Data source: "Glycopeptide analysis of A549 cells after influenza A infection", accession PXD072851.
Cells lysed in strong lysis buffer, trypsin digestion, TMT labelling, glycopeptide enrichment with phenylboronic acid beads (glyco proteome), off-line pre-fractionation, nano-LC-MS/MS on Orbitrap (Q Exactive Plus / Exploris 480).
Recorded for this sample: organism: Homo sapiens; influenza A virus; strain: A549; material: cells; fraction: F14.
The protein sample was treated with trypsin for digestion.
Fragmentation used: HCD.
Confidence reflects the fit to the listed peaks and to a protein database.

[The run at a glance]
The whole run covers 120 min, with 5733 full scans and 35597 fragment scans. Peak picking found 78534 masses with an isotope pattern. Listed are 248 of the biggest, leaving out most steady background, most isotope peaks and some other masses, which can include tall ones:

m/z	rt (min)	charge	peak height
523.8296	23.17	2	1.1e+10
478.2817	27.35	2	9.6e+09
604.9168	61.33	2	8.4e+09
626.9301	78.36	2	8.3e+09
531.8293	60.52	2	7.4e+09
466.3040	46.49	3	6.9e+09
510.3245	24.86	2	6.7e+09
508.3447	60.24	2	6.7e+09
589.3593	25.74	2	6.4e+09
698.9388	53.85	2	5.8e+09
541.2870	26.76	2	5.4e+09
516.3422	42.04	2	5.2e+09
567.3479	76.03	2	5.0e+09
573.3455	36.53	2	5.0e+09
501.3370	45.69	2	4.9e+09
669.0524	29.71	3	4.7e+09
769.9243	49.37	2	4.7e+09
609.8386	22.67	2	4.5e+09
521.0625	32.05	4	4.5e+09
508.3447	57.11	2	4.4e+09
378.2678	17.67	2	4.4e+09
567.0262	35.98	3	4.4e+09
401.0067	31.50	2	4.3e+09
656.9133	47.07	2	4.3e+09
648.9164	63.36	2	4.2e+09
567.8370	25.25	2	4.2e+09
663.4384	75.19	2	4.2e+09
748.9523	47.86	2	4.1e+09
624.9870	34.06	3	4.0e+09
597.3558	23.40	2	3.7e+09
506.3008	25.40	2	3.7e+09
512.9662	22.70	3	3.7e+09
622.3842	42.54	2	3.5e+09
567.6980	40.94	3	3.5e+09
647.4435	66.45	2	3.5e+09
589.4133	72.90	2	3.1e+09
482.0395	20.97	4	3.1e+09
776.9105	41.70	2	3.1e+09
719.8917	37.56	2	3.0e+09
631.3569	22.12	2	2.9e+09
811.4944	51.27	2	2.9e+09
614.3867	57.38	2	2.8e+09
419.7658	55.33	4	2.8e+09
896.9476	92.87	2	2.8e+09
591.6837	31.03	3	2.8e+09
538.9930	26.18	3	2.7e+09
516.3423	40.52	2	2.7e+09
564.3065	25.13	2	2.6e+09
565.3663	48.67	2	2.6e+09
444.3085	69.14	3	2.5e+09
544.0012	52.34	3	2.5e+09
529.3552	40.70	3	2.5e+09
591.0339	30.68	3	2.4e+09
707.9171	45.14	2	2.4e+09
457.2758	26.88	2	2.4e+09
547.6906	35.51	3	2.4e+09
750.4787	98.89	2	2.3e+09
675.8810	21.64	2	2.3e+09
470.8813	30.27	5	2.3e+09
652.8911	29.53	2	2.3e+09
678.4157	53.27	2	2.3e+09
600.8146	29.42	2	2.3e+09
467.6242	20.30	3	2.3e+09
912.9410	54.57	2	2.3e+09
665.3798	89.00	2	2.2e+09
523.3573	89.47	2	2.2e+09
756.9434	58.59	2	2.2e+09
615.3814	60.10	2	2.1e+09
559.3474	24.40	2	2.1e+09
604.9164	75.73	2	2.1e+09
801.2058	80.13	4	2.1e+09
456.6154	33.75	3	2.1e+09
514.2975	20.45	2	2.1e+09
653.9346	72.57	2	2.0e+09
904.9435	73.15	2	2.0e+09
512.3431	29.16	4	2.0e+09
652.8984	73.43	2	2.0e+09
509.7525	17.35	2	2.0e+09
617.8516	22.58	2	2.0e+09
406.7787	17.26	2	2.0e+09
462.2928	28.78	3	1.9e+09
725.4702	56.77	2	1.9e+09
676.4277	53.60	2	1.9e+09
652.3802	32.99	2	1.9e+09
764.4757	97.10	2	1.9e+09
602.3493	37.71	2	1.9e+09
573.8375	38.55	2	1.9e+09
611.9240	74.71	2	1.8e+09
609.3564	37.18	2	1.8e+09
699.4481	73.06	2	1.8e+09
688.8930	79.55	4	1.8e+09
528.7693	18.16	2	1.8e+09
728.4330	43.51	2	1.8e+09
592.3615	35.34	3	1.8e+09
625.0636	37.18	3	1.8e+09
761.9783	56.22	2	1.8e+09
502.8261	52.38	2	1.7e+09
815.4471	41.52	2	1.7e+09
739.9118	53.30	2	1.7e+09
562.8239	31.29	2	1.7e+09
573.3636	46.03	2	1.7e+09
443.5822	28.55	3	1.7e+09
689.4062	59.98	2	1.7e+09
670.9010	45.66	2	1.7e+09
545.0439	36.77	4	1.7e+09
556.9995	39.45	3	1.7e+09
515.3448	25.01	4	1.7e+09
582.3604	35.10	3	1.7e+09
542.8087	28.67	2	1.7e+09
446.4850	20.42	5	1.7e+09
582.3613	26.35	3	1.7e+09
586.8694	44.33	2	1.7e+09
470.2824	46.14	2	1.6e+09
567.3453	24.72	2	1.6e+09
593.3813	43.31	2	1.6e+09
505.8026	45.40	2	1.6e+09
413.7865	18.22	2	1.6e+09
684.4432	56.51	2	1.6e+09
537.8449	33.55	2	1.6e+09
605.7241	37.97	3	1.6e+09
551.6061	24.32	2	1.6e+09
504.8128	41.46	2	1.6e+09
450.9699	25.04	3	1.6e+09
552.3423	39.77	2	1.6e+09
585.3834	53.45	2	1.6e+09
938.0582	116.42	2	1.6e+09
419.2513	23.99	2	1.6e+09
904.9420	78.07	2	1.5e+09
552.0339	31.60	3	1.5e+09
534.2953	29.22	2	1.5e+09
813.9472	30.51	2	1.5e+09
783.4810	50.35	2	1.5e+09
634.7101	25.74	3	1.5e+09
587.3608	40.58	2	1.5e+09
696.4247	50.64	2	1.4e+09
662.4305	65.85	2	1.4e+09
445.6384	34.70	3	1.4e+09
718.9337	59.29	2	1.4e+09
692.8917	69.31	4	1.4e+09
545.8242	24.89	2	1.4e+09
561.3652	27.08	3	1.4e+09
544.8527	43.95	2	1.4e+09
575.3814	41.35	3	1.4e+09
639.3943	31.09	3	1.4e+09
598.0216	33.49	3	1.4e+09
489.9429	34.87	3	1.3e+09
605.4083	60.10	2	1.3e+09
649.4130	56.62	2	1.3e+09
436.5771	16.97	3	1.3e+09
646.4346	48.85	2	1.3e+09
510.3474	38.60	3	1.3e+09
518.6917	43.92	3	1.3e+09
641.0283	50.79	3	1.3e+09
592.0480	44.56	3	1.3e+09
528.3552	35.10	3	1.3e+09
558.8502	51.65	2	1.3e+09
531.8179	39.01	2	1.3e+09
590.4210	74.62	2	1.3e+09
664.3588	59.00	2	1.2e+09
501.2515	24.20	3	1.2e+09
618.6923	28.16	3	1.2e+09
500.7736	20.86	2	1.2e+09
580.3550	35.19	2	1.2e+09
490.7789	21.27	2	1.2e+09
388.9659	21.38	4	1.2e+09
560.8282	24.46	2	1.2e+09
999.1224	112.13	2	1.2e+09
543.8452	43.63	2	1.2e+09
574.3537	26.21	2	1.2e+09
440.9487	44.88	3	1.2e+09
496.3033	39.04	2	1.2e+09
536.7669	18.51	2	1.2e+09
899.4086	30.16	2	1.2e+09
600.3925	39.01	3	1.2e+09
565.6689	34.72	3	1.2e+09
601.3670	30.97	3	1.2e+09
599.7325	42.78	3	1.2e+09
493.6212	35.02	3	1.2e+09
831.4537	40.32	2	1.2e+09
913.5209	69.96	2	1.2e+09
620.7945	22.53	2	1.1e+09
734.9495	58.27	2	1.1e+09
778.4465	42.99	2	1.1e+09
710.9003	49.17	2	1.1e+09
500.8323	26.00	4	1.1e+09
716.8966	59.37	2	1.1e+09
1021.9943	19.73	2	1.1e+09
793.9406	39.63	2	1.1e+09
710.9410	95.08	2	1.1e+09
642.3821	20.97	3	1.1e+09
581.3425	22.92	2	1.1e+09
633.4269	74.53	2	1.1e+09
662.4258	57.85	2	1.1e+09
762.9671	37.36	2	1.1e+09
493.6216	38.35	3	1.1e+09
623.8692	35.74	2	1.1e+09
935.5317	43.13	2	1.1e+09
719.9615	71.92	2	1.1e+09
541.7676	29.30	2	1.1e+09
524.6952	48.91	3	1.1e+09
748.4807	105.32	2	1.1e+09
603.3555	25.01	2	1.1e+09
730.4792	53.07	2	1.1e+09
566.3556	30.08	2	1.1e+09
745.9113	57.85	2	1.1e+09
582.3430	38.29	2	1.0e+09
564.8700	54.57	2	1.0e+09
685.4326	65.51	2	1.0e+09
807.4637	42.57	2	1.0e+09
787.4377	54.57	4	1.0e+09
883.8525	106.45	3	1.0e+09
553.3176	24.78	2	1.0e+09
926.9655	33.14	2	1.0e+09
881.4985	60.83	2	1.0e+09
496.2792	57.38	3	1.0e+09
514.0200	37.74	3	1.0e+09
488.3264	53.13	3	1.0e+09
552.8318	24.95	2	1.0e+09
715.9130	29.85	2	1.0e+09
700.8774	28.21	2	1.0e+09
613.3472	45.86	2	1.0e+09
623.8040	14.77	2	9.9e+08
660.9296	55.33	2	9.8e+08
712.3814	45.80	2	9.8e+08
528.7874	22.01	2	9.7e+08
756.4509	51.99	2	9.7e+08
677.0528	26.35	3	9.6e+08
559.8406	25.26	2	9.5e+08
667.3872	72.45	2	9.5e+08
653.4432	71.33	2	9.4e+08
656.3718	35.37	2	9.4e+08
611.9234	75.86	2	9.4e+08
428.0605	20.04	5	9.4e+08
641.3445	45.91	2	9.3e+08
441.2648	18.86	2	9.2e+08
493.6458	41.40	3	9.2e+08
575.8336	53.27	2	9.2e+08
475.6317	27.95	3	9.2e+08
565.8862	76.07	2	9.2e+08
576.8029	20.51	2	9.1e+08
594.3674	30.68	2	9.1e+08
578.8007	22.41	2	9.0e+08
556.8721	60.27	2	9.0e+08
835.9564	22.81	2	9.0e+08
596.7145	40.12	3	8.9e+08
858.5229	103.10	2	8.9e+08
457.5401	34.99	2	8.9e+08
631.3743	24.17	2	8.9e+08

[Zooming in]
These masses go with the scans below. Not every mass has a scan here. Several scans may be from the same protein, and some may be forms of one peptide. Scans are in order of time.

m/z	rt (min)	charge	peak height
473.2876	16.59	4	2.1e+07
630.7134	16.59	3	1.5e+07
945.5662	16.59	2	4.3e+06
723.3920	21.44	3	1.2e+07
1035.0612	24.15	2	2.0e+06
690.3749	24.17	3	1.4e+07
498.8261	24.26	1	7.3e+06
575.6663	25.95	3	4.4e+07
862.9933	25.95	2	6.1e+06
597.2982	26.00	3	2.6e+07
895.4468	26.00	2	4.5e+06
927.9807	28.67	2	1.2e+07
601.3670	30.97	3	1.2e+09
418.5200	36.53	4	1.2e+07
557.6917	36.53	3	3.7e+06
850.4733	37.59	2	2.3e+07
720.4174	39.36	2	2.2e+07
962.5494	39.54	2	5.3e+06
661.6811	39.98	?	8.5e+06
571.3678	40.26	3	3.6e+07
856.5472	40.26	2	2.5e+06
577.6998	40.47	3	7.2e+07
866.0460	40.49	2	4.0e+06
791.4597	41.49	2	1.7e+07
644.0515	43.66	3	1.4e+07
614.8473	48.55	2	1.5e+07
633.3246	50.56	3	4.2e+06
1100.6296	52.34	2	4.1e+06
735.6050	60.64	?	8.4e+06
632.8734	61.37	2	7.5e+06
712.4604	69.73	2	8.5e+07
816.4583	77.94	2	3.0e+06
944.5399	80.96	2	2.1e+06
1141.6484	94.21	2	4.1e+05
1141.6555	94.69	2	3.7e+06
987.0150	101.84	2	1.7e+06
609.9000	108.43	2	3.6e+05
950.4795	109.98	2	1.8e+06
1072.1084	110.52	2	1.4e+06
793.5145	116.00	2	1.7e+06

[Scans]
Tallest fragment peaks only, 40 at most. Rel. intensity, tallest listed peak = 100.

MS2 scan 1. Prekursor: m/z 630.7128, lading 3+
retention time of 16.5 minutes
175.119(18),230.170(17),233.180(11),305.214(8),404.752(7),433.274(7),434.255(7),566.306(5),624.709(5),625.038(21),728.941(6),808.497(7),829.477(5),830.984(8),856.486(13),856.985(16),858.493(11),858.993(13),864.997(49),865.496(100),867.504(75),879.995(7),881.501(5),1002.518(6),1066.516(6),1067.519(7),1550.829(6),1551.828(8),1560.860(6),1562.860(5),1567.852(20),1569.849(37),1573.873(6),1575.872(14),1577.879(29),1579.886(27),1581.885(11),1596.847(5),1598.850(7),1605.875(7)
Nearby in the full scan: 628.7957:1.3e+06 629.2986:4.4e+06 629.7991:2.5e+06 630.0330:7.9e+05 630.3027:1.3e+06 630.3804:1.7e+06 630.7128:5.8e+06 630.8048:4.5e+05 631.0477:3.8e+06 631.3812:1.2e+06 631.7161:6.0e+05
Leading candidate: (tmtpro)-EK(tmtpro)SESNK(tmtpro)R [90%]
Protein: Chromobox protein homolog 5 (CBX5, P45973)
Marked peaks: 625.04 -> parent-NH3+++ | 175.12 -> y1 | 305.21 -> tag ion | 404.75 -> y4++ | 808.50 -> y4 | 434.26 -> b1 | 728.94 -> y7++ | 624.71 -> parent-H2O+++

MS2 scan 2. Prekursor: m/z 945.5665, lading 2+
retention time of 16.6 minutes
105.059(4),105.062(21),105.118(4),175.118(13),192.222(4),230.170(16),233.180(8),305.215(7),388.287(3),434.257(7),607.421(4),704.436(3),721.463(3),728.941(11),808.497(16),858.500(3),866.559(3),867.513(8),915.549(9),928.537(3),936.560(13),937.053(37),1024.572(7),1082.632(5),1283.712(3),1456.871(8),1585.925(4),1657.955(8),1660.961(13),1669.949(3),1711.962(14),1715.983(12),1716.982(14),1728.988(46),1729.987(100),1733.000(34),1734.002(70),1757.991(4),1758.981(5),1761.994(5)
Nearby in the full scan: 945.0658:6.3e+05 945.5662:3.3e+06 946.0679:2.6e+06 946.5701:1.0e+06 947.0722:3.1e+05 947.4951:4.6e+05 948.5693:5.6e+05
The same neutral mass as scan 1, in a different charge state and at about the same time. The peaks in common include scan 1's b1, y1, y4 and y7++.
Leading candidate: (tmtpro)-EK(tmtpro)SESNK(tmtpro)R [99%]
Protein: Chromobox protein homolog 5 (CBX5, P45973)
Marked peaks: 937.05 -> parent-NH3++ | 808.50 -> y4 | 175.12 -> y1 | 936.56 -> parent-H2O++ | 728.94 -> y7++ | 1456.87 -> y7 | 434.26 -> b1 | 1024.57 -> y6 | 305.22 -> tag ion | 1082.63 -> b4 | 607.42 -> y2 | 866.56 -> b2 | 1283.71 -> b6 | 704.44 -> y3-NH3 | 721.46 -> y3

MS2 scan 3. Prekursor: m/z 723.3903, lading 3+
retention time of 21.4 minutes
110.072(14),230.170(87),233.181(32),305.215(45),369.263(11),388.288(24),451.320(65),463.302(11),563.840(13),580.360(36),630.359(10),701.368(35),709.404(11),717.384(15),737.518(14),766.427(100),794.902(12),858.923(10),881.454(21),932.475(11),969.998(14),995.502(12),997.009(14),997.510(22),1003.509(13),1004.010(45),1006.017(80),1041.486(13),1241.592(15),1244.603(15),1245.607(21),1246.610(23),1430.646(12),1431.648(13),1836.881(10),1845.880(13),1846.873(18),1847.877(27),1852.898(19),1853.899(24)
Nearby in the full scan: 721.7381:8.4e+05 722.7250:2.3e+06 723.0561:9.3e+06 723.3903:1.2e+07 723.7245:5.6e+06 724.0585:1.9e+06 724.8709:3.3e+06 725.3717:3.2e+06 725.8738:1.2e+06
Leading candidate: (tmtpro)-K(tmtpro)TSSNC(cam)N(deam)GEEK(tmtpro) with an M+1 precursor [90%]
Protein: Transcriptional regulator ATRX (ATRX, P46100)
Marked peaks: 766.43 -> y4 | 451.32 -> y1 | 305.22 -> tag ion | 580.36 -> y2 | 701.37 -> b7++ | 881.45 -> y5 | 717.38 -> parent-NH3+++ | 737.52 -> b1 | 563.84 -> b5++ | 1431.65 -> y10 isotope | 1041.49 -> y6 | 1430.65 -> y10 | 463.30 -> b3++ | 709.40 -> y3 | 369.26 -> b1++ | 858.92 -> b10++

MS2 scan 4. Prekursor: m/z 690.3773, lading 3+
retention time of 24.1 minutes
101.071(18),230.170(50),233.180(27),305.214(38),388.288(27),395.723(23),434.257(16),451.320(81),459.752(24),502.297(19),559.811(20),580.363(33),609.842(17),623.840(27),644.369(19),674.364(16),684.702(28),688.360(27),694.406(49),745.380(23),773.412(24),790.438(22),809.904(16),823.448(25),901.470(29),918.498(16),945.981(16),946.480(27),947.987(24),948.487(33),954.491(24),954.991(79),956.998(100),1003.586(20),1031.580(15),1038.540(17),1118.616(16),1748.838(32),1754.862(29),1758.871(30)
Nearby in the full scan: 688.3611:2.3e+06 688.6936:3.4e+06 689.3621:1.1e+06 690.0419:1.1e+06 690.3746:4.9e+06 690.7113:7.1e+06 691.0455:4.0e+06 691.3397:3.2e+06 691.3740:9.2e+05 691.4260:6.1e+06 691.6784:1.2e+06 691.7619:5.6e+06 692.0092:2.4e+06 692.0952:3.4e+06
Leading candidate: (tmtpro)-ERAEQLSQENEK(tmtpro) [99%]
Protein: Cytospin-B (SPECC1, Q5M775)
Marked peaks: 451.32 -> y1 | 694.41 -> y3 | 305.21 -> tag ion | 580.36 -> y2 | 901.47 -> b5-NH3 | 684.70 -> parent-NH3+++ | 623.84 -> b8++ | 688.36 -> b9++ | 823.45 -> y4 | 459.75 -> b5++ | 773.41 -> b4-NH3 | 745.38 -> b10++ | 395.72 -> b4++ | 790.44 -> b4 | 559.81 -> b7++ | 1003.59 -> a6 | 644.37 -> b3-NH3 | 101.07 -> immonium Q | 1038.54 -> y6 | 809.90 -> b11++ | 918.50 -> b5 | 434.26 -> b1 | 1118.62 -> b7 | 1031.58 -> b6

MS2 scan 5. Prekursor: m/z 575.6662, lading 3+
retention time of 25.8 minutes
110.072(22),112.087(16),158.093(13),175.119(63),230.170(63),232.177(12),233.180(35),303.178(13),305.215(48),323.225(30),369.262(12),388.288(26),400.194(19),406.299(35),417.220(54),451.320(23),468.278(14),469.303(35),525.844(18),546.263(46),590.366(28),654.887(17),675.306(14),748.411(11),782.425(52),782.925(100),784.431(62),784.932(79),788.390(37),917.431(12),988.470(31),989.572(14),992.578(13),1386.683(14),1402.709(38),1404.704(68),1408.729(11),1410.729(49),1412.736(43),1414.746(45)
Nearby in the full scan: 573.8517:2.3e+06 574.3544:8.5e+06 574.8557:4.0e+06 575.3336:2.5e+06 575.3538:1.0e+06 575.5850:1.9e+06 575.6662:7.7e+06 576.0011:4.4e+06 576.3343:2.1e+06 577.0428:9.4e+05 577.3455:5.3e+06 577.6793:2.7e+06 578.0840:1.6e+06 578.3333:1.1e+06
Leading candidate: (tmtpro)-K(tmtpro)AELEENQR [99%]
Protein: Transcriptional regulator ATRX (ATRX, P46100)
Marked peaks: 175.12 -> y1 | 417.22 -> y3 | 305.22 -> tag ion | 546.26 -> y4 | 788.39 -> y6 | 469.30 -> b3++ | 988.47 -> y8 | 590.37 -> b5++ | 400.19 -> y3-NH3 | 525.84 -> b4++ | 654.89 -> b6++ | 112.09 -> immonium R-NH3 | 675.31 -> y5 | 303.18 -> y2 | 158.09 -> y1-NH3 | 369.26 -> b1++ | 917.43 -> y7

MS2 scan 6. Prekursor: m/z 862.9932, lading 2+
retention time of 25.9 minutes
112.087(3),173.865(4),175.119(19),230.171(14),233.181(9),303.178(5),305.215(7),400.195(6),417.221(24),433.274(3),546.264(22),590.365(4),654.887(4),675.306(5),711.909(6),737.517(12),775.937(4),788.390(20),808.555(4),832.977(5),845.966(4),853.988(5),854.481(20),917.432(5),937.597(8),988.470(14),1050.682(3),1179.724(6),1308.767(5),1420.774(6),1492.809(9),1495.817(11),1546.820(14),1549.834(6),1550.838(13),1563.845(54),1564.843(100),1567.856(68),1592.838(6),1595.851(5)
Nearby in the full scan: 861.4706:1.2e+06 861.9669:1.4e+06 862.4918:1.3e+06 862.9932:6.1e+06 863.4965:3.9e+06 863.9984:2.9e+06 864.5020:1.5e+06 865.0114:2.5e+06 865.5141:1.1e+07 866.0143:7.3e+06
Same neutral mass as scan 5, at another charge and at about the same time. The peaks in common include scan 5's y1, y2, y3, y4, y5, y6, y7 and y8.
Leading candidate: (tmtpro)-K(tmtpro)AELEENQR [99%]
Protein: Transcriptional regulator ATRX (ATRX, P46100)
Marked peaks: 417.22 -> y3 | 546.26 -> y4 | 788.39 -> y6 | 854.48 -> parent-NH3++ | 175.12 -> y1 | 988.47 -> y8 | 737.52 -> b1 | 937.60 -> b3 | 305.22 -> tag ion | 1179.72 -> b5 | 711.91 -> b7++ | 400.20 -> y3-NH3 | 303.18 -> y2 | 917.43 -> y7 | 675.31 -> y5 | 853.99 -> parent-H2O++ | 1308.77 -> b6 | 654.89 -> b6++ | 590.37 -> b5++ | 808.56 -> b2 | 775.94 -> b8++ | 112.09 -> immonium R-NH3 | 1050.68 -> b4

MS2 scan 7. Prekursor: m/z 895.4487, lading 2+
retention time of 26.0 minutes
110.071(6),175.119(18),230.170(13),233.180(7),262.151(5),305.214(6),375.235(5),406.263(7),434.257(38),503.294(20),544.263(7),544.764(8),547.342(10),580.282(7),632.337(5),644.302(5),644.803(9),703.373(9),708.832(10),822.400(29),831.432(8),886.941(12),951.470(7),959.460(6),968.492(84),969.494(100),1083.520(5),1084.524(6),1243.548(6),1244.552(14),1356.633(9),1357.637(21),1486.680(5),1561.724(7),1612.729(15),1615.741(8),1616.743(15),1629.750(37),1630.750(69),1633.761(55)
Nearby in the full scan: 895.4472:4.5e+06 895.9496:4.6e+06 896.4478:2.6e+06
Leading candidate: (tmtpro)-EIC(cam)DHQAEQLSR [99%]
Protein: Cytospin-B (SPECC1, Q5M775)
Marked peaks: 969.49 -> y8 isotope | 968.49 -> y8 | 434.26 -> b1 | 822.40 -> b4 | 503.29 -> y4 | 175.12 -> y1 | 886.94 -> parent-NH3++ | 547.34 -> b2 | 703.37 -> y6 | 1356.63 -> y11 | 831.43 -> y7 | 544.76 -> b6++ isotope | 406.26 -> a1 | 544.26 -> b6++ | 951.47 -> y8-NH3 | 110.07 -> immonium H | 1243.55 -> y10 | 305.21 -> tag ion | 1084.52 -> y9 isotope | 959.46 -> b5 | 632.34 -> y5 | 375.24 -> y3 | 644.30 -> b8++ | 262.15 -> y2 | 1083.52 -> y9

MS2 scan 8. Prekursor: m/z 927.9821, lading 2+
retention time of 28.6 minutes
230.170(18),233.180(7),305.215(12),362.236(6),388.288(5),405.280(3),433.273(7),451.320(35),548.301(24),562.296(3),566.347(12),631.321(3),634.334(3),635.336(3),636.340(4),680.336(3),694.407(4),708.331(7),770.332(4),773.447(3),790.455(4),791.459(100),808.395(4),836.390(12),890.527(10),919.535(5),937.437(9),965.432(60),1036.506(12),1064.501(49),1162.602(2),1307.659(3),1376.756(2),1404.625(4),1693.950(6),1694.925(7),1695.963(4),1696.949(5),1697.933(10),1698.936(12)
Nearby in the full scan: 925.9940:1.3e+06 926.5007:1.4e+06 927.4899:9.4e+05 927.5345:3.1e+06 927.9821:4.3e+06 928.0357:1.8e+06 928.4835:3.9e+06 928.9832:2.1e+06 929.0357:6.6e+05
Leading candidate: (tmtpro)-GADC(cam)QEVPQDK(tmtpro) [99%]
Protein: Transcriptional regulator ATRX (ATRX, P46100)
Marked peaks: 791.46 -> y4 | 965.43 -> b6 | 1064.50 -> b7 | 451.32 -> y1 | 548.30 -> b3 | 836.39 -> b5 | 1036.51 -> a7 | 566.35 -> y2 | 305.22 -> tag ion | 890.53 -> y5 | 937.44 -> a6 | 708.33 -> b4 | 433.27 -> b2 | 362.24 -> b1 | 808.40 -> a5 | 694.41 -> y3 | 773.45 -> y4-H2O | 680.34 -> a4 | 1307.66 -> y8 | 405.28 -> a2

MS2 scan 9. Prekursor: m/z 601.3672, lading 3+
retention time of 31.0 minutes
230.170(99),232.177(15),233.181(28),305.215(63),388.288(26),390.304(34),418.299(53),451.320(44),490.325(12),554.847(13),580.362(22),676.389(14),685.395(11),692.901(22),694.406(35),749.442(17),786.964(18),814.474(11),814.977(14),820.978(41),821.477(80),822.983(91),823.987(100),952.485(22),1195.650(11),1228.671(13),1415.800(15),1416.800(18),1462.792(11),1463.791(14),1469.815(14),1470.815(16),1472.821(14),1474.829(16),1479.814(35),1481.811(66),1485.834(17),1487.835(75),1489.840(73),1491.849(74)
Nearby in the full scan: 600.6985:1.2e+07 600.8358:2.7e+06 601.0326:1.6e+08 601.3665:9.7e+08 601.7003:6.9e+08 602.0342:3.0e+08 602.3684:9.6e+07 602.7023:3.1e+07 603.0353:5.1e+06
Leading candidate: (tmtpro)-LK(tmtpro)EENEK(tmtpro) [65%] or (tmtpro)-IK(tmtpro)EENEK(tmtpro) [35%]
Protein: Cytospin-B (SPECC1, Q5M775) (or a close relative)
Marked peaks for the leading candidate: 305.22 -> tag ion | 418.30 -> b1 | 451.32 -> y1 | 694.41 -> y3 | 390.30 -> a1 | 692.90 -> y6++ | 580.36 -> y2 | 952.49 -> y5 | 676.39 -> b6++ | 554.85 -> b4++ | 490.33 -> b3++

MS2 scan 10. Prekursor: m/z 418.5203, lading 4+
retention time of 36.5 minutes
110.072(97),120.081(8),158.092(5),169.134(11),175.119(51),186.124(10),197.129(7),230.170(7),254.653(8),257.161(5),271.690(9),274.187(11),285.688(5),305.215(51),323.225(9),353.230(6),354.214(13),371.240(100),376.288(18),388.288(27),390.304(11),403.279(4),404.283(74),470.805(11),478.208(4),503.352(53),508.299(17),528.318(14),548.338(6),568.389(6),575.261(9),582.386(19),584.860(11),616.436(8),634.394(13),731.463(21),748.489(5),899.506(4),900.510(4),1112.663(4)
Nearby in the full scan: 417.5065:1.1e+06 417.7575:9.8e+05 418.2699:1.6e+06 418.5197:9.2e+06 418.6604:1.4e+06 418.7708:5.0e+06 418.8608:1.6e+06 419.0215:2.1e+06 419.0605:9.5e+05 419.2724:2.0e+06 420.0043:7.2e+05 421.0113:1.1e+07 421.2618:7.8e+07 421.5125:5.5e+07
Leading candidate: (tmtpro)-VVIDK(tmtpro)HPVR [99%]
Protein: CTD nuclear envelope phosphatase 1 (CTDNEP1, O95476)
Marked peaks: 371.24 -> y3 | 110.07 -> immonium H | 404.28 -> b1 | 503.35 -> b2 | 305.22 -> tag ion | 175.12 -> y1 | 731.46 -> b4 | 582.39 -> b5++ | 376.29 -> a1 | 508.30 -> y4 | 528.32 -> y6++ | 634.39 -> y8++ | 354.21 -> y3-NH3 | 169.13 -> internal PV-CO | 470.81 -> y5++ | 274.19 -> y2 | 584.86 -> y7++ | 186.12 -> y3++ | 254.65 -> y4++ | 616.44 -> b3 | 197.13 -> internal PV | 548.34 -> internal DK(tmtpro) | 353.23 -> y3-H2O | 257.16 -> y2-NH3 | 158.09 -> y1-NH3

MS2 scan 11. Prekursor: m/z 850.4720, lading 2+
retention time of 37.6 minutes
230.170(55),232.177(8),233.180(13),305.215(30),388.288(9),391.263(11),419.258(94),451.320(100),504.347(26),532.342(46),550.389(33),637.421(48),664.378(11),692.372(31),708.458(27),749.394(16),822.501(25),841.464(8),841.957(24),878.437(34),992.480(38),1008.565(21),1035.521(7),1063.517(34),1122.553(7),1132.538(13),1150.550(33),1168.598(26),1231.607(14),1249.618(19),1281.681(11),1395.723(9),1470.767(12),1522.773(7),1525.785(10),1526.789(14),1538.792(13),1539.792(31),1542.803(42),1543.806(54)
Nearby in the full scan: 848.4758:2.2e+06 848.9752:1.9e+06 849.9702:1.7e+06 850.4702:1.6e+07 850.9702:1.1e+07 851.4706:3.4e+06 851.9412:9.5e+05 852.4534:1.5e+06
Leading candidate: (tmtpro)-NIC(cam)GENASVK(tmtpro) [99%]
Protein: Phosphatidylinositol 4-phosphate 3-kinase C2 domain-containing subunit alpha (PIK3C2A, O00443)
Marked peaks: 451.32 -> y1 | 419.26 -> b1 | 637.42 -> y3 | 532.34 -> b2 | 992.48 -> b6 | 1063.52 -> b7 | 878.44 -> b5 | 1150.55 -> b8 | 550.39 -> y2 | 692.37 -> b3 | 305.22 -> tag ion | 708.46 -> y4 | 504.35 -> a2 | 1168.60 -> y8 | 822.50 -> y5 | 841.96 -> parent-NH3++ | 1008.57 -> y7 | 1249.62 -> b9 | 749.39 -> b4 | 1231.61 -> b9-H2O | 1132.54 -> b8-H2O | 391.26 -> a1 | 1281.68 -> y9 | 664.38 -> a3 | 841.46 -> parent-H2O++ | 1035.52 -> a7 | 1122.55 -> a8

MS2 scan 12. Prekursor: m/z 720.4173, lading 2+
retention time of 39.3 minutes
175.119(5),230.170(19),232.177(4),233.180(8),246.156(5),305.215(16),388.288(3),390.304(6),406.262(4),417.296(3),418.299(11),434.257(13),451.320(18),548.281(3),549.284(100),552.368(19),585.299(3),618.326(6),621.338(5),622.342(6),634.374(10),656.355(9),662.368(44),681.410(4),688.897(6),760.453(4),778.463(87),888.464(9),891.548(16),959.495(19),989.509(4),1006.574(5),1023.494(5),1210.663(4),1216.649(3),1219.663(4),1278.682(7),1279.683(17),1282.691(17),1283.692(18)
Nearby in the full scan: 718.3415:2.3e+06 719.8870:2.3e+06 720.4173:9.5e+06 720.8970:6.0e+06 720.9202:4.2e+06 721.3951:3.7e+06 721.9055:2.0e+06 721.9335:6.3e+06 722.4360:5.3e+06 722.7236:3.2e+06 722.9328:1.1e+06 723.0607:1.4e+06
Leading candidate: (tmtpro)-EDIPETK(tmtpro) [99%]
Protein: N-myc-interactor (NMI, Q13287)
Marked peaks: 549.28 -> b2 | 778.46 -> y4 | 662.37 -> b3 | 552.37 -> y2 | 451.32 -> y1 | 891.55 -> y5 | 305.22 -> tag ion | 434.26 -> b1 | 634.37 -> a3 | 888.46 -> b5 | 1006.57 -> y6 | 989.51 -> b6 | 681.41 -> y3 | 406.26 -> a1 | 760.45 -> y4-H2O

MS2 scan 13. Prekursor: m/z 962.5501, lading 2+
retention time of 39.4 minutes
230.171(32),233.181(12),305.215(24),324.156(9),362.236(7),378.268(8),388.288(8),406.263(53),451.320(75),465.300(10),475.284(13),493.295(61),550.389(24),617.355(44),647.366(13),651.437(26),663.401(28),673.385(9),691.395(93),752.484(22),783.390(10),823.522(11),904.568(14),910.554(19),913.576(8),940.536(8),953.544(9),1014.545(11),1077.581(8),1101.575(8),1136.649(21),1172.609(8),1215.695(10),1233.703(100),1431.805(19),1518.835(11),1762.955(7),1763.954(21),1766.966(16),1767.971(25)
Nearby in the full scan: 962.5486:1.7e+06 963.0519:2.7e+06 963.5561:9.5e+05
Leading candidate: (tmtpro)-TSPTPPESATTVK(tmtpro) [99%]
Protein: Cytospin-B (SPECC1, Q5M775)
Marked peaks: 1233.70 -> y9 | 691.40 -> b4 | 451.32 -> y1 | 493.30 -> b2 | 406.26 -> b1 | 617.36 -> y9++ | 663.40 -> a4 | 651.44 -> y3 | 550.39 -> y2 | 305.22 -> tag ion | 752.48 -> y4 | 1136.65 -> y8 | 910.55 -> y6 | 1431.81 -> y11 | 475.28 -> b2-H2O | 823.52 -> y5 | 1014.55 -> b7 | 1518.84 -> y12 | 1215.70 -> y9-H2O | 465.30 -> a2 | 953.54 -> parent-H2O++ | 324.16 -> internal PPE | 673.39 -> b4-H2O | 1101.58 -> b8 | 1172.61 -> b9 | 378.27 -> a1

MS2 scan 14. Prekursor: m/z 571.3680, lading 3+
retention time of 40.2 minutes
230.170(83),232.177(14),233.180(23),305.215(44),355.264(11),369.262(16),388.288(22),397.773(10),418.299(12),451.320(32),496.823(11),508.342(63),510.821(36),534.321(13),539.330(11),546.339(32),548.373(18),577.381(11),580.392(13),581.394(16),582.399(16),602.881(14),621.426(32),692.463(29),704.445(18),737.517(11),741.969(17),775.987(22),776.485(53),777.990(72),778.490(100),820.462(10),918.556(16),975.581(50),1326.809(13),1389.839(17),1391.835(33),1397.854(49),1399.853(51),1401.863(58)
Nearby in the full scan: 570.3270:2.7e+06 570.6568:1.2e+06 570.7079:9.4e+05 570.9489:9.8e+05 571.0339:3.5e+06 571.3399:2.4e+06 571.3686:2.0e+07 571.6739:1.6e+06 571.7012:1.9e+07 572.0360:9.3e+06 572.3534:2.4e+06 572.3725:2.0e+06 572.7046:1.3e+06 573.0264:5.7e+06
Leading candidate: (tmtpro)-K(tmtpro)GPEALGK(tmtpro) [99%]
Protein: Phosphatidylinositol 4-phosphate 3-kinase C2 domain-containing subunit alpha (PIK3C2A, O00443)
Marked peaks: 508.34 -> y2 | 975.58 -> y7 | 305.22 -> tag ion | 510.82 -> b4++ | 546.34 -> b5++ | 451.32 -> y1 | 621.43 -> y3 | 692.46 -> y4 | 918.56 -> y6 | 369.26 -> b1++ | 602.88 -> b6++ | 737.52 -> b1 | 397.77 -> b2++

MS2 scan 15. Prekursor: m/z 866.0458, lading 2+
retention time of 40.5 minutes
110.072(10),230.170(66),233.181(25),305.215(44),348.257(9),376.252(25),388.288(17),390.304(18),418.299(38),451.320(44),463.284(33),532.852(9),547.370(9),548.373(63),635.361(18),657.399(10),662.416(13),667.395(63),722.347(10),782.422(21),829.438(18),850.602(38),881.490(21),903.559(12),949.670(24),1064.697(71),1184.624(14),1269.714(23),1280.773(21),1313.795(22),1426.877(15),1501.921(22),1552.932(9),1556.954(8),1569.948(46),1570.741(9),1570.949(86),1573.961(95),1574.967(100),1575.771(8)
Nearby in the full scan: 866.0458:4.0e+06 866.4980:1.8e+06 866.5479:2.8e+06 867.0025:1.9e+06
Leading candidate: (tmtpro)-IK(tmtpro)VDSEK(tmtpro) [99%]
Protein: Transcriptional regulator ATRX (ATRX, P46100)
Marked peaks: 1064.70 -> b4 | 667.40 -> y3 | 451.32 -> y1 | 305.22 -> tag ion | 418.30 -> b1 | 850.60 -> b2 | 949.67 -> b3 | 1313.80 -> y6 | 881.49 -> y5 | 782.42 -> y4 | 1280.77 -> b6 | 390.30 -> a1 | 657.40 -> y6++ | 532.85 -> b4++
Another precursor seems to contribute: (tmtpro)-ASPPGDLQNPK(tmtpro)/2 at m/z 866.50, with 463.28 -> b2 | 548.37 -> y2 | 662.42 -> y3 | 829.44 -> b6 | 903.56 -> y5 | 1184.62 -> b9 | 1269.71 -> y9

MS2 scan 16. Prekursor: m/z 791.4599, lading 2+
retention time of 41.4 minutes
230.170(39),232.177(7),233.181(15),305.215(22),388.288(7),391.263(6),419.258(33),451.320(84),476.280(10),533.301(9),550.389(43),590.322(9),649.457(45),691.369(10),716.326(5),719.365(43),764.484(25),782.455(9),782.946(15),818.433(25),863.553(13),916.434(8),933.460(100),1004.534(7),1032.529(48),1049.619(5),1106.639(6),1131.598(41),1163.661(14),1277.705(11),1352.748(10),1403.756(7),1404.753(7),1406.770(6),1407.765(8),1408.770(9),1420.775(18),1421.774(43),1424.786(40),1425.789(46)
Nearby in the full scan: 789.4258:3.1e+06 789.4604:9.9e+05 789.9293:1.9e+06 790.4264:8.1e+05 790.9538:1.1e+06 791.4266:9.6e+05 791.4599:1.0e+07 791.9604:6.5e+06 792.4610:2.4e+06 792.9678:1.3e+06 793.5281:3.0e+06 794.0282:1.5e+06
Leading candidate: (tmtpro)-NGGGEVDVVK(tmtpro) [99%]
Protein: N-myc-interactor (NMI, Q13287)
Marked peaks: 933.46 -> b7 | 451.32 -> y1 | 1032.53 -> b8 | 649.46 -> y3 | 719.37 -> b5 | 550.39 -> y2 | 1131.60 -> b9 | 419.26 -> b1 | 764.48 -> y4 | 818.43 -> b6 | 305.22 -> tag ion | 782.95 -> parent-NH3++ | 1163.66 -> y9 | 863.55 -> y5 | 476.28 -> b2 | 691.37 -> a5 | 533.30 -> b3 | 590.32 -> b4 | 782.46 -> parent-H2O++ | 916.43 -> b7-NH3 | 1004.53 -> a8 | 391.26 -> a1 | 1106.64 -> y8 | 1049.62 -> y7

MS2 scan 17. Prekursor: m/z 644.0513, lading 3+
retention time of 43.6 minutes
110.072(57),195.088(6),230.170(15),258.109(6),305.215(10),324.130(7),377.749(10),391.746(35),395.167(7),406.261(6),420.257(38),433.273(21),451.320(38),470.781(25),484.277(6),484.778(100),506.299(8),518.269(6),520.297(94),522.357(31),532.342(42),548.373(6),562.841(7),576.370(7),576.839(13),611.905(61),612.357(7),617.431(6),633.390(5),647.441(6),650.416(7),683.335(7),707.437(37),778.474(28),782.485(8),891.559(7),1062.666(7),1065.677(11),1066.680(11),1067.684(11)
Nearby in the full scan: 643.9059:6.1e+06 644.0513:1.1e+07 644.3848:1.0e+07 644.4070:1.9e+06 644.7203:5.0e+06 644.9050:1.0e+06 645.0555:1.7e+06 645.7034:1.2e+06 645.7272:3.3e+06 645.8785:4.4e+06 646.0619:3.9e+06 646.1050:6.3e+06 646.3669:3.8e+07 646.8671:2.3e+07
Leading candidate: (tmtpro)-QVLHGEALAGQAK(tmtpro) [99%]
Protein: Adenylyltransferase and sulfurtransferase MOCS3 (MOCS3, O95396)
Marked peaks: 484.78 -> b6++ | 520.30 -> b7++ | 110.07 -> immonium H | 532.34 -> b2 | 451.32 -> y1 | 420.26 -> b5++ | 707.44 -> y4 | 391.75 -> b4++ | 522.36 -> y2 | 778.47 -> y5 | 433.27 -> b1 | 576.84 -> b8++ | 305.22 -> tag ion | 782.49 -> b4 | 650.42 -> y3 | 395.17 -> internal HGEA | 891.56 -> y6 | 612.36 -> b9++ | 324.13 -> internal HGE | 195.09 -> internal HG | 258.11 -> internal GEA | 617.43 -> a3 | 633.39 -> y3-NH3

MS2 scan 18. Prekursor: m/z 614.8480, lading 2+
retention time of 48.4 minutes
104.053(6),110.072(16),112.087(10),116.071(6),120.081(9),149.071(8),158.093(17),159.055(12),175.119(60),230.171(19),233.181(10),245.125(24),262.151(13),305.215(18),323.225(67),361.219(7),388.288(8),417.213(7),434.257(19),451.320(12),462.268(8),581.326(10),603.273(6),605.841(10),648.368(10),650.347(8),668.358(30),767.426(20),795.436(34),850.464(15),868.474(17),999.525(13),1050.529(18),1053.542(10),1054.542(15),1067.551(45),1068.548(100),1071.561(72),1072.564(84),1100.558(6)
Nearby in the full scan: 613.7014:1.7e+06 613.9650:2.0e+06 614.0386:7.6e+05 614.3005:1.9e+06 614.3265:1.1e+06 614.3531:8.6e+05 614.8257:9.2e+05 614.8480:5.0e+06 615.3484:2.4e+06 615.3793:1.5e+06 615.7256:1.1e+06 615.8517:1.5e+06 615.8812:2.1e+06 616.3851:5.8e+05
Leading candidate: (tmtpro)-EFSVTVSR [99%]
Protein: Cytospin-B (SPECC1, Q5M775)
Marked peaks: 175.12 -> y1 | 795.44 -> y7 | 668.36 -> b3 | 245.13 -> y2-NH3 | 767.43 -> b4 | 434.26 -> b1 | 305.22 -> tag ion | 868.47 -> b5 | 158.09 -> y1-NH3 | 850.46 -> b5-H2O | 262.15 -> y2 | 581.33 -> b2 | 605.84 -> parent-H2O++ | 112.09 -> immonium R-NH3 | 648.37 -> y6 | 120.08 -> immonium F | 462.27 -> y4 | 650.35 -> b3-H2O | 361.22 -> y3

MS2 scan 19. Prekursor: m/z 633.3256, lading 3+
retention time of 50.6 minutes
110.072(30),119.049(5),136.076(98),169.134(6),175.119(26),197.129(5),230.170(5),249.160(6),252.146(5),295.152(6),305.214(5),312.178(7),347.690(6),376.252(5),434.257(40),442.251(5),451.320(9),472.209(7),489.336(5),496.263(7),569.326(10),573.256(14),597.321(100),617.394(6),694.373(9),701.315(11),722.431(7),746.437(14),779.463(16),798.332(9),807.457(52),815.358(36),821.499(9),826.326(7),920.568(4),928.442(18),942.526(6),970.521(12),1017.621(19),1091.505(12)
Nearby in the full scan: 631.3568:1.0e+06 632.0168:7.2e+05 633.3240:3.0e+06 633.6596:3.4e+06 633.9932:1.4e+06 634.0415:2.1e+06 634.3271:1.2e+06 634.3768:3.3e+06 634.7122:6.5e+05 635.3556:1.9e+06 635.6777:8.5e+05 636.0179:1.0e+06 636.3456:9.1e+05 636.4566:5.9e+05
Leading candidate: (tmtpro)-EYPLYINQTC(cam)HR [99%]
Protein: N-myc-interactor (NMI, Q13287)
Marked peaks: 597.32 -> b2 | 136.08 -> immonium Y | 807.46 -> b4 | 434.26 -> b1 | 815.36 -> y6 | 110.07 -> immonium H | 175.12 -> y1 | 928.44 -> y7 | 779.46 -> a4 | 573.26 -> y4 | 970.52 -> b5 | 1091.51 -> y8 | 701.32 -> y5 | 569.33 -> a2 | 798.33 -> y6-NH3 | 694.37 -> b3 | 472.21 -> y3 | 312.18 -> y2 | 295.15 -> y2-NH3 | 942.53 -> a5 | 305.21 -> tag ion
Another precursor seems to contribute: (tmtpro)-AIQEHPVVLLPSHR/3 at m/z 634.04, with 489.34 -> b2 | 496.26 -> y4 | 617.39 -> b3 | 722.43 -> y6 | 746.44 -> b4 | 821.50 -> y7 | 920.57 -> y8 | 1017.62 -> y9

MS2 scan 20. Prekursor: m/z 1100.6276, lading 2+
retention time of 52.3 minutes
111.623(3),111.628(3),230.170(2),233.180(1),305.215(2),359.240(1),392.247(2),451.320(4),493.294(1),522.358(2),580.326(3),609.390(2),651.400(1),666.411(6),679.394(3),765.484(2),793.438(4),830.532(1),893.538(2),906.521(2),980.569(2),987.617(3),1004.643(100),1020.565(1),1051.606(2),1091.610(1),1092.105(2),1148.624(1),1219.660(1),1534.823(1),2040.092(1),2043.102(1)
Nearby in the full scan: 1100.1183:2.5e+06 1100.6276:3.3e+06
Leading candidate: (tmtpro)-STSVNLNQASGAVGSAK(tmtpro) with an M+1 precursor [90%]
Protein: HEAT repeat-containing protein 5B (HEATR5B, Q9P2D3)
Marked peaks: 666.41 -> y4 | 451.32 -> y1 | 793.44 -> b5 | 679.39 -> b4 | 580.33 -> b3 | 522.36 -> y2 | 906.52 -> b6 | 392.25 -> b1 | 980.57 -> y8 | 765.48 -> y5 | 893.54 -> y7 | 305.22 -> tag ion | 609.39 -> y3 | 1092.11 -> parent-NH3++ isotope | 1051.61 -> y9 | 1020.57 -> b7 | 1148.62 -> b8 | 493.29 -> b2 | 1219.66 -> b9 | 1091.61 -> parent-NH3++ | 651.40 -> a4

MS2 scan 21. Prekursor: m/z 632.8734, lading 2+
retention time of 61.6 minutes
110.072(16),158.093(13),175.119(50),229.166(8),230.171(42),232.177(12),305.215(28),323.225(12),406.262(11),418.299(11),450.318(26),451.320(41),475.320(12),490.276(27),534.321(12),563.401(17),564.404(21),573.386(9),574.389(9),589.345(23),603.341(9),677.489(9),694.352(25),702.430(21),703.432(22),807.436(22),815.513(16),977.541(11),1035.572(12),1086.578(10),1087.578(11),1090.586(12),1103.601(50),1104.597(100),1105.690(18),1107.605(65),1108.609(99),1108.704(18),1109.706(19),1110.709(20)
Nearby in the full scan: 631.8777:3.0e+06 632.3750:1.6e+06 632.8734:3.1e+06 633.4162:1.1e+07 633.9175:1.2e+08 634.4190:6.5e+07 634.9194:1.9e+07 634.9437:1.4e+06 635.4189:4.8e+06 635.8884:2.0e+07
Leading candidate: (tmtpro)-TQC(cam)LLGLR [90%]
Protein: CTD nuclear envelope phosphatase 1 (CTDNEP1, O95476)
Marked peaks: 175.12 -> y1 | 305.22 -> tag ion | 694.35 -> b3 | 807.44 -> b4 | 158.09 -> y1-NH3 | 534.32 -> b2 | 977.54 -> b6 | 406.26 -> b1

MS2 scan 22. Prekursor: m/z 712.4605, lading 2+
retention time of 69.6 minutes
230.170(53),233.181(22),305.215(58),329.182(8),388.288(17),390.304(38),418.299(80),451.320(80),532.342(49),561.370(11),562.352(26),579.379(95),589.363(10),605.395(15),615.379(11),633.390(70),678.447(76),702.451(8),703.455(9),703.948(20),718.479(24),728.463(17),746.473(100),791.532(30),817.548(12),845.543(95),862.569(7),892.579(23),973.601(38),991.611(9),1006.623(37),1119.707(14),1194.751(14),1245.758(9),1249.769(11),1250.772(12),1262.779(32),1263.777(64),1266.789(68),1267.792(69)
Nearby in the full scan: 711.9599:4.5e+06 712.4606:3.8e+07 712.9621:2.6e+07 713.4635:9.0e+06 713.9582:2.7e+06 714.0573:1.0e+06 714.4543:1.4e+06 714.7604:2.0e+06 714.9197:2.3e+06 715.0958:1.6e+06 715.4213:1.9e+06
Leading candidate: (tmtpro)-LNTLVQK(tmtpro) [99%]
Protein: Transcriptional regulator ATRX (ATRX, P46100)
Marked peaks: 746.47 -> b4 | 579.38 -> y2 | 845.54 -> b5 | 418.30 -> b1 | 451.32 -> y1 | 678.45 -> y3 | 633.39 -> b3 | 305.22 -> tag ion | 532.34 -> b2 | 973.60 -> b6 | 390.30 -> a1 | 1006.62 -> y6 | 791.53 -> y4 | 562.35 -> y2-NH3 | 718.48 -> a4 | 892.58 -> y5 | 703.95 -> parent-NH3++ | 728.46 -> b4-H2O | 605.40 -> a3 | 817.55 -> a5 | 615.38 -> b3-H2O | 561.37 -> y2-H2O | 703.46 -> parent-H2O++ | 329.18 -> internal NTL

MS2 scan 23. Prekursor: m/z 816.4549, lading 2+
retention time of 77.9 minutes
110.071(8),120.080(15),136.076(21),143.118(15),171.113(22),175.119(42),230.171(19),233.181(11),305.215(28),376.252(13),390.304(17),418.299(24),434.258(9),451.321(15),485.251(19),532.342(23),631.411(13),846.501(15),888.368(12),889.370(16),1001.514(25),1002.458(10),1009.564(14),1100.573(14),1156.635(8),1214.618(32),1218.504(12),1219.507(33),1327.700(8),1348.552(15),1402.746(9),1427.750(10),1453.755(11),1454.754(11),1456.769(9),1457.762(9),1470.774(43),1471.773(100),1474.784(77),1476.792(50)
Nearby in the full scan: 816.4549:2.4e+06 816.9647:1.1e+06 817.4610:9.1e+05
Leading candidate: (tmtpro)-LNVGGTYFVTTR [99%]
Protein: BTB/POZ domain-containing protein KCTD2 (KCTD2, Q14681)
Marked peaks: 175.12 -> y1 | 1214.62 -> y11 | 305.22 -> tag ion | 1001.51 -> y9 | 418.30 -> b1 | 532.34 -> b2 | 136.08 -> immonium Y | 390.30 -> a1 | 846.50 -> b6 | 120.08 -> immonium F | 1100.57 -> y10 | 1009.56 -> b7 | 631.41 -> b3 | 1156.64 -> b8

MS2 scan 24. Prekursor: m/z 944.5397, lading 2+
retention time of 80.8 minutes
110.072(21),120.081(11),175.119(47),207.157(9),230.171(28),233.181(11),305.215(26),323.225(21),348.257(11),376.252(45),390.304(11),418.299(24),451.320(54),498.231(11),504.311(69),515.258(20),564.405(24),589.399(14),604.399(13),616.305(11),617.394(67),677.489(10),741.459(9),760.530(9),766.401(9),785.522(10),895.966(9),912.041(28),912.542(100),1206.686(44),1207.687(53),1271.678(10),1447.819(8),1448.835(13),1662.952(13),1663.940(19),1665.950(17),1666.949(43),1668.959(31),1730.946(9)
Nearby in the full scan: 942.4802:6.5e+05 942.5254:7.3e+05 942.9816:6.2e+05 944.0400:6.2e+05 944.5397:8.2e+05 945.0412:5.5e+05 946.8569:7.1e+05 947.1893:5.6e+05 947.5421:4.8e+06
Leading candidate: none found

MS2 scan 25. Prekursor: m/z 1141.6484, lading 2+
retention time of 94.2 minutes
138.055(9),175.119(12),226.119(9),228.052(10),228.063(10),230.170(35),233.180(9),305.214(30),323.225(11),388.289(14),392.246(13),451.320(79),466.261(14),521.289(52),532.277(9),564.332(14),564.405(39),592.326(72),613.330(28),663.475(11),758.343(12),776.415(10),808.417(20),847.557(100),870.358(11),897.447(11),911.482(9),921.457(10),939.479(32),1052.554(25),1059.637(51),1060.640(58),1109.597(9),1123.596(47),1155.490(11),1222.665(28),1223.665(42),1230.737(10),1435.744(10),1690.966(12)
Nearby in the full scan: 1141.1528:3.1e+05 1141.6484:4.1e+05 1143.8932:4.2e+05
Leading candidate: (tmtpro)-SEAPSYIAVPDPSVLK(tmtpro) with an M+1 precursor [99%]
Protein: Sex comb on midleg-like protein 2 (SCML2, Q9UQR0)
Marked peaks: 847.56 -> y5 | 451.32 -> y1 | 592.33 -> b3 | 1060.64 -> y7 isotope | 521.29 -> b2 | 1059.64 -> y7 | 1123.60 -> b8 | 1223.67 -> b9 isotope | 564.41 -> y2 | 939.48 -> b6 | 305.21 -> tag ion | 1222.67 -> b9 | 1052.55 -> b7 | 564.33 -> a3 | 392.25 -> b1 | 663.48 -> y3 | 921.46 -> b6-H2O | 776.42 -> b5 | 911.48 -> a6 | 532.28 -> internal PSYIA

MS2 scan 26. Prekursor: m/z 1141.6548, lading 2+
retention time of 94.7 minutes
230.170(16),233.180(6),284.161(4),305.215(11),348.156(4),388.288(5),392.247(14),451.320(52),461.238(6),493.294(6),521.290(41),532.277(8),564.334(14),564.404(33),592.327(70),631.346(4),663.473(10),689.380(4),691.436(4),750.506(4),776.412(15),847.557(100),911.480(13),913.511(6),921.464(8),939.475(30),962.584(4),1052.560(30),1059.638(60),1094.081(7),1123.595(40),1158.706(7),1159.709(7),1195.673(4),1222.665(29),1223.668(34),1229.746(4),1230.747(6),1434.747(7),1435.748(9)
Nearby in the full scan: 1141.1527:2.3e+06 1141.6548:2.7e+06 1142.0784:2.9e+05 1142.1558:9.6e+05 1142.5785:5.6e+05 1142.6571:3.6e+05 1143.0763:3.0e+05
Leading candidate: (tmtpro)-SEAPSYIAVPDPSVLK(tmtpro) with an M+1 precursor [99%]
Protein: Sex comb on midleg-like protein 2 (SCML2, Q9UQR0)
Marked peaks: 847.56 -> y5 | 592.33 -> b3 | 1059.64 -> y7 | 451.32 -> y1 | 521.29 -> b2 | 1123.60 -> b8 | 1223.67 -> b9 isotope | 564.40 -> y2 | 1052.56 -> b7 | 939.48 -> b6 | 1222.67 -> b9 | 776.41 -> b5 | 392.25 -> b1 | 564.33 -> a3 | 911.48 -> a6 | 305.22 -> tag ion | 663.47 -> y3 | 1435.75 -> b11 isotope | 921.46 -> b6-H2O | 532.28 -> internal PSYIA | 1434.75 -> b11 | 1159.71 -> y8 isotope | 1158.71 -> y8 | 1230.75 -> y9 isotope | 461.24 -> internal PSYI | 493.29 -> a2 | 348.16 -> internal PSY | 1229.75 -> y9 | 750.51 -> y4 | 689.38 -> b4 | 631.35 -> internal PSYIAV | 962.58 -> y6 | 284.16 -> internal PSV

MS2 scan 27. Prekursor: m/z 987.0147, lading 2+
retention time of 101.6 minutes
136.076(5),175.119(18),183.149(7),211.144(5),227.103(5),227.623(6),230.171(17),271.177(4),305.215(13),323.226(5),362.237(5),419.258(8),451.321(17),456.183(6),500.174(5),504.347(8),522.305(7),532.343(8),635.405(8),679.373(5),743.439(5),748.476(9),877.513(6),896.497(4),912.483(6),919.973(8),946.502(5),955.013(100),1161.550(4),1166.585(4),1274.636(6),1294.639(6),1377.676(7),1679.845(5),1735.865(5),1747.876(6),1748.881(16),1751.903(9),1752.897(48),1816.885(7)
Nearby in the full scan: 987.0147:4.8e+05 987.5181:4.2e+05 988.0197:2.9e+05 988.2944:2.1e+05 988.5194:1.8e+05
Leading candidate: (tmtpro)-GGLM(ox)QC(cam)EELIAYLR [99%]
Protein: Integrin alpha-V (ITGAV, P06756)
Marked peaks: 955.01 -> parent-CH4SO++ | 175.12 -> y1 | 305.22 -> tag ion | 748.48 -> y6 | 504.35 -> a3 | 419.26 -> b2 | 532.34 -> b3 | 522.31 -> y4 | 1294.64 -> y10 | 877.51 -> y7 | 1274.64 -> b9-CH4SO | 362.24 -> b1 | 679.37 -> b4 | 136.08 -> immonium Y | 743.44 -> b5-CH4SO | 1161.55 -> b8-CH4SO | 1166.59 -> y9 | 271.18 -> y2-NH3

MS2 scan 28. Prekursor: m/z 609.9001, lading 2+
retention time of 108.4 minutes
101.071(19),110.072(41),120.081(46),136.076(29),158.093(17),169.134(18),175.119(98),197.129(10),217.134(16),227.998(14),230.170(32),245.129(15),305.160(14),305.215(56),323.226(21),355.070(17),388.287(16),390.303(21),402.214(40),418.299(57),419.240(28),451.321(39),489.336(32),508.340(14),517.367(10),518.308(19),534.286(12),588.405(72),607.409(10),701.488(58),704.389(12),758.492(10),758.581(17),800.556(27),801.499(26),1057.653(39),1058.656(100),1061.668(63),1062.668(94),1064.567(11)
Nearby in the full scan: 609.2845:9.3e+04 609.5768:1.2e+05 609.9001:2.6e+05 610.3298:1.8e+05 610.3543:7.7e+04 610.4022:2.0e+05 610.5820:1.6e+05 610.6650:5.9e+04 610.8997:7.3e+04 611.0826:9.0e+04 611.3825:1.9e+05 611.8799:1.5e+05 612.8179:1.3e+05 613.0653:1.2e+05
Leading candidate: (tmtpro)-LAVLVPFR [99%]
Protein: Beta-1,4-galactosyltransferase 7 (B4GALT7, Q9UBV7)
Marked peaks: 175.12 -> y1 | 588.41 -> b3 | 701.49 -> b4 | 418.30 -> b1 | 305.22 -> tag ion | 120.08 -> immonium F | 402.21 -> y3-NH3 | 489.34 -> b2 | 419.24 -> y3 | 800.56 -> b5 | 801.50 -> y7 | 390.30 -> a1 | 518.31 -> y4 | 169.13 -> internal VP-CO | 158.09 -> y1-NH3 | 217.13 -> internal PF-CO | 245.13 -> internal PF | 305.16 -> y2-NH3 | 197.13 -> internal VP

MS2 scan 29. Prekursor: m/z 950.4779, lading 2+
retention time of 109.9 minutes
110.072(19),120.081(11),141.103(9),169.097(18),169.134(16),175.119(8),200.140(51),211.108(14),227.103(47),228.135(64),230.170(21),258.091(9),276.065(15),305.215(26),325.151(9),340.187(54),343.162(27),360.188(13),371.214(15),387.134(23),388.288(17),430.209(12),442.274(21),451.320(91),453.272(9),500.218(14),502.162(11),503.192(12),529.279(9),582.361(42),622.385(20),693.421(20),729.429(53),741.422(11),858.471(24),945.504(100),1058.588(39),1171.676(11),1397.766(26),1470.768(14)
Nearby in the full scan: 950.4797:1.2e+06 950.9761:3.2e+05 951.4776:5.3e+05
Leading candidate: NLDC(cam)PELISEFMK(tmtpro) [99%]
Protein: Chromobox protein homolog 5 (CBX5, P45973)
Marked peaks: 945.50 -> y5 | 451.32 -> y1 | 228.14 -> b2 | 340.19 -> internal PEL | 729.43 -> y3 | 200.14 -> a2 | 227.10 -> internal PE | 582.36 -> y2 | 1058.59 -> y6 | 343.16 -> b3 | 1397.77 -> y9 | 305.22 -> tag ion | 858.47 -> y4 | 387.13 -> internal C(cam)PE | 276.07 -> internal DC(cam) | 211.11 -> b2-NH3 | 500.22 -> internal C(cam)PEL | 503.19 -> b4 | 120.08 -> immonium F | 1171.68 -> y7 | 502.16 -> internal DC(cam)PE | 453.27 -> internal PELI | 258.09 -> internal C(cam)P | 325.15 -> b3-H2O

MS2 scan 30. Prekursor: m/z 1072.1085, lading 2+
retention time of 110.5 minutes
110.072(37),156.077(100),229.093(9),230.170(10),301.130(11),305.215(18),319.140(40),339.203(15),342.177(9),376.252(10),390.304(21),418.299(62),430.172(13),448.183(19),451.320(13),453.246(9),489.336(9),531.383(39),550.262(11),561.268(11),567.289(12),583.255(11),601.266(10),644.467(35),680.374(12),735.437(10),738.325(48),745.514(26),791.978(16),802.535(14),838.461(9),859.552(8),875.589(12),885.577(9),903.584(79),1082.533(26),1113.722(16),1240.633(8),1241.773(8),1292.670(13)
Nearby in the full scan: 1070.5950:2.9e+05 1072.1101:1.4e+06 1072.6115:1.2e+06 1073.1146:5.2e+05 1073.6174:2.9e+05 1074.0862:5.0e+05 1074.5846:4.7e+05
Leading candidate: (tmtpro)-IILTGTPLQNNLIEYH [99%]
Protein: Transcriptional regulator ATRX (ATRX, P46100)
Marked peaks: 156.08 -> y1 | 903.58 -> b6 | 418.30 -> b1 | 319.14 -> y2 | 531.38 -> b2 | 110.07 -> immonium H | 644.47 -> b3 | 745.51 -> b4 | 390.30 -> a1 | 448.18 -> y3 | 305.22 -> tag ion | 1113.72 -> b8 | 339.20 -> internal PLQ | 802.54 -> b5 | 430.17 -> y3-H2O | 567.29 -> internal PLQNN | 875.59 -> a6 | 680.37 -> internal PLQNNL | 301.13 -> y2-H2O | 561.27 -> y4 | 885.58 -> b6-H2O | 342.18 -> internal NNL | 453.25 -> internal PLQN | 229.09 -> internal NN | 1241.77 -> b9 | 1240.63 -> y10

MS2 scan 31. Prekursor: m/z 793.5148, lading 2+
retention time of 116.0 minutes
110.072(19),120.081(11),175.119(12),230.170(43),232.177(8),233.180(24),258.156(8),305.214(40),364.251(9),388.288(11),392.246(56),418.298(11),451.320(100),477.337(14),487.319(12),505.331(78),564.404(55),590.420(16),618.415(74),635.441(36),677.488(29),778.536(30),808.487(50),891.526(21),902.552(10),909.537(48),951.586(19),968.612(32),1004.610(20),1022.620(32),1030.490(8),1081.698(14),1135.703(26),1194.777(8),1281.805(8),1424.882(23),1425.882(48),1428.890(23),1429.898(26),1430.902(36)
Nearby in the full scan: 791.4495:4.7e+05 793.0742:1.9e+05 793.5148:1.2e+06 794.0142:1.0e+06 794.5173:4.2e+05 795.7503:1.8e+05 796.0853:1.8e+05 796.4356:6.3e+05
Leading candidate: (tmtpro)-ISIYQIIK(tmtpro) [99%]
Protein: Bone morphogenetic protein 5 (BMP5, P22003)
Marked peaks: 451.32 -> y1 | 505.33 -> b2 | 618.42 -> b3 | 564.40 -> y2 | 909.54 -> b5 | 305.21 -> tag ion | 968.61 -> y5 | 1022.62 -> b6 | 677.49 -> y3 | 1135.70 -> b7 | 891.53 -> b5-H2O | 1004.61 -> b6-H2O | 951.59 -> y5-NH3 | 590.42 -> a3 | 477.34 -> a2 | 1081.70 -> y6 | 487.32 -> b2-H2O | 418.30 -> b1

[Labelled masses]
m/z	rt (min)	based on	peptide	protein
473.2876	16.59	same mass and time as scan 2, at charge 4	(tmtpro)-EK(tmtpro)SESNK(tmtpro)R	CBX5
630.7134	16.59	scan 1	(tmtpro)-EK(tmtpro)SESNK(tmtpro)R	CBX5
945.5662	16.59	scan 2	(tmtpro)-EK(tmtpro)SESNK(tmtpro)R	CBX5
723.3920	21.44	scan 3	(tmtpro)-K(tmtpro)TSSNC(cam)N(deam)GEEK(tmtpro) with an M+1 precursor	ATRX
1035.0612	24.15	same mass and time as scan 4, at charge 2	(tmtpro)-ERAEQLSQENEK(tmtpro)	SPECC1
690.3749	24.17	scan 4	(tmtpro)-ERAEQLSQENEK(tmtpro)	SPECC1
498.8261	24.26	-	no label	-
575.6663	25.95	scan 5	(tmtpro)-K(tmtpro)AELEENQR	ATRX
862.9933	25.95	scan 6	(tmtpro)-K(tmtpro)AELEENQR	ATRX
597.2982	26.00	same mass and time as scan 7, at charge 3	(tmtpro)-EIC(cam)DHQAEQLSR	SPECC1
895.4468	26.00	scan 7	(tmtpro)-EIC(cam)DHQAEQLSR	SPECC1
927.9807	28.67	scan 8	(tmtpro)-GADC(cam)QEVPQDK(tmtpro)	ATRX
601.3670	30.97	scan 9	(tmtpro)-LK(tmtpro)EENEK(tmtpro) (I or L uncertain)	SPECC1 (or a close relative)
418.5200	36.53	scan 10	(tmtpro)-VVIDK(tmtpro)HPVR	CTDNEP1
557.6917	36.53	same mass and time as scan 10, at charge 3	(tmtpro)-VVIDK(tmtpro)HPVR	CTDNEP1
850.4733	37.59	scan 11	(tmtpro)-NIC(cam)GENASVK(tmtpro)	PIK3C2A
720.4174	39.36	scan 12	(tmtpro)-EDIPETK(tmtpro)	NMI
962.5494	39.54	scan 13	(tmtpro)-TSPTPPESATTVK(tmtpro)	SPECC1
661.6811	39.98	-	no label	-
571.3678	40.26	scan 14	(tmtpro)-K(tmtpro)GPEALGK(tmtpro)	PIK3C2A
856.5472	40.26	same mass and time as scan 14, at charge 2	(tmtpro)-K(tmtpro)GPEALGK(tmtpro)	PIK3C2A
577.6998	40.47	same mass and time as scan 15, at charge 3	(tmtpro)-IK(tmtpro)VDSEK(tmtpro)	ATRX
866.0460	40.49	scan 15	(tmtpro)-IK(tmtpro)VDSEK(tmtpro)	ATRX
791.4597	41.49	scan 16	(tmtpro)-NGGGEVDVVK(tmtpro)	NMI
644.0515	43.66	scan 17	(tmtpro)-QVLHGEALAGQAK(tmtpro)	MOCS3
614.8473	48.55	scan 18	(tmtpro)-EFSVTVSR	SPECC1
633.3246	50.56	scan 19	(tmtpro)-EYPLYINQTC(cam)HR	NMI
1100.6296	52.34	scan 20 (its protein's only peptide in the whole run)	(tmtpro)-STSVNLNQASGAVGSAK(tmtpro) with an M+1 precursor	HEATR5B (rests on one peptide)
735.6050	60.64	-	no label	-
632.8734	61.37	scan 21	(tmtpro)-TQC(cam)LLGLR	CTDNEP1
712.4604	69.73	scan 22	(tmtpro)-LNTLVQK(tmtpro)	ATRX
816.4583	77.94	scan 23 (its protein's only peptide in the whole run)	(tmtpro)-LNVGGTYFVTTR	KCTD2 (rests on one peptide)
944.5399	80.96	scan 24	no label	-
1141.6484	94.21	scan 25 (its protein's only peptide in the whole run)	(tmtpro)-SEAPSYIAVPDPSVLK(tmtpro) with an M+1 precursor	SCML2 (rests on one peptide)
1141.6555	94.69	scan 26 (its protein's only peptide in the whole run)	(tmtpro)-SEAPSYIAVPDPSVLK(tmtpro) with an M+1 precursor	SCML2 (rests on one peptide)
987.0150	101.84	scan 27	(tmtpro)-GGLM(ox)QC(cam)EELIAYLR	ITGAV
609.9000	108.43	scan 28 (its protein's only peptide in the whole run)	(tmtpro)-LAVLVPFR	B4GALT7 (rests on one peptide)
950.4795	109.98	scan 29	NLDC(cam)PELISEFMK(tmtpro)	CBX5
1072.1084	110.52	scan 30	(tmtpro)-IILTGTPLQNNLIEYH	ATRX
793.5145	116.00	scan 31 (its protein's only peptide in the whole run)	(tmtpro)-ISIYQIIK(tmtpro)	BMP5 (rests on one peptide)

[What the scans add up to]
- Scans 1, 2 and 29: 2 peptides of Chromobox protein homolog 5 (CBX5, P45973). These scans cover residues 56-68 and 83-90 of its 191 residues.
- Scans 3, 5, 6, 8, 15, 22 and 30: 6 peptides of Transcriptional regulator ATRX (ATRX, P46100). These scans cover residues 11-17, 298-304, 319-329, 602-612, 1409-1417 and 1744-1759 of its 2492 residues.
- Scans 4, 7, 9, 13 and 18: 5 peptides of Cytospin-B (SPECC1, Q5M775). These scans cover residues 110-117, 431-442, 512-518, 631-642 and 809-821 of its 1068 residues. 1 of the peptides could also come from a close relative.
- Scans 10 and 21: 2 peptides of CTD nuclear envelope phosphatase 1 (CTDNEP1, O95476). These scans cover residues 4-11 and 97-105 of its 244 residues.
- Scans 11 and 14: 2 peptides of Phosphatidylinositol 4-phosphate 3-kinase C2 domain-containing subunit alpha (PIK3C2A, O00443). These scans cover residues 416-425 and 783-790 of its 1686 residues.
- Scans 12, 16 and 19: 3 peptides of N-myc-interactor (NMI, Q13287). These scans cover residues 62-68, 221-232 and 285-294 of its 307 residues.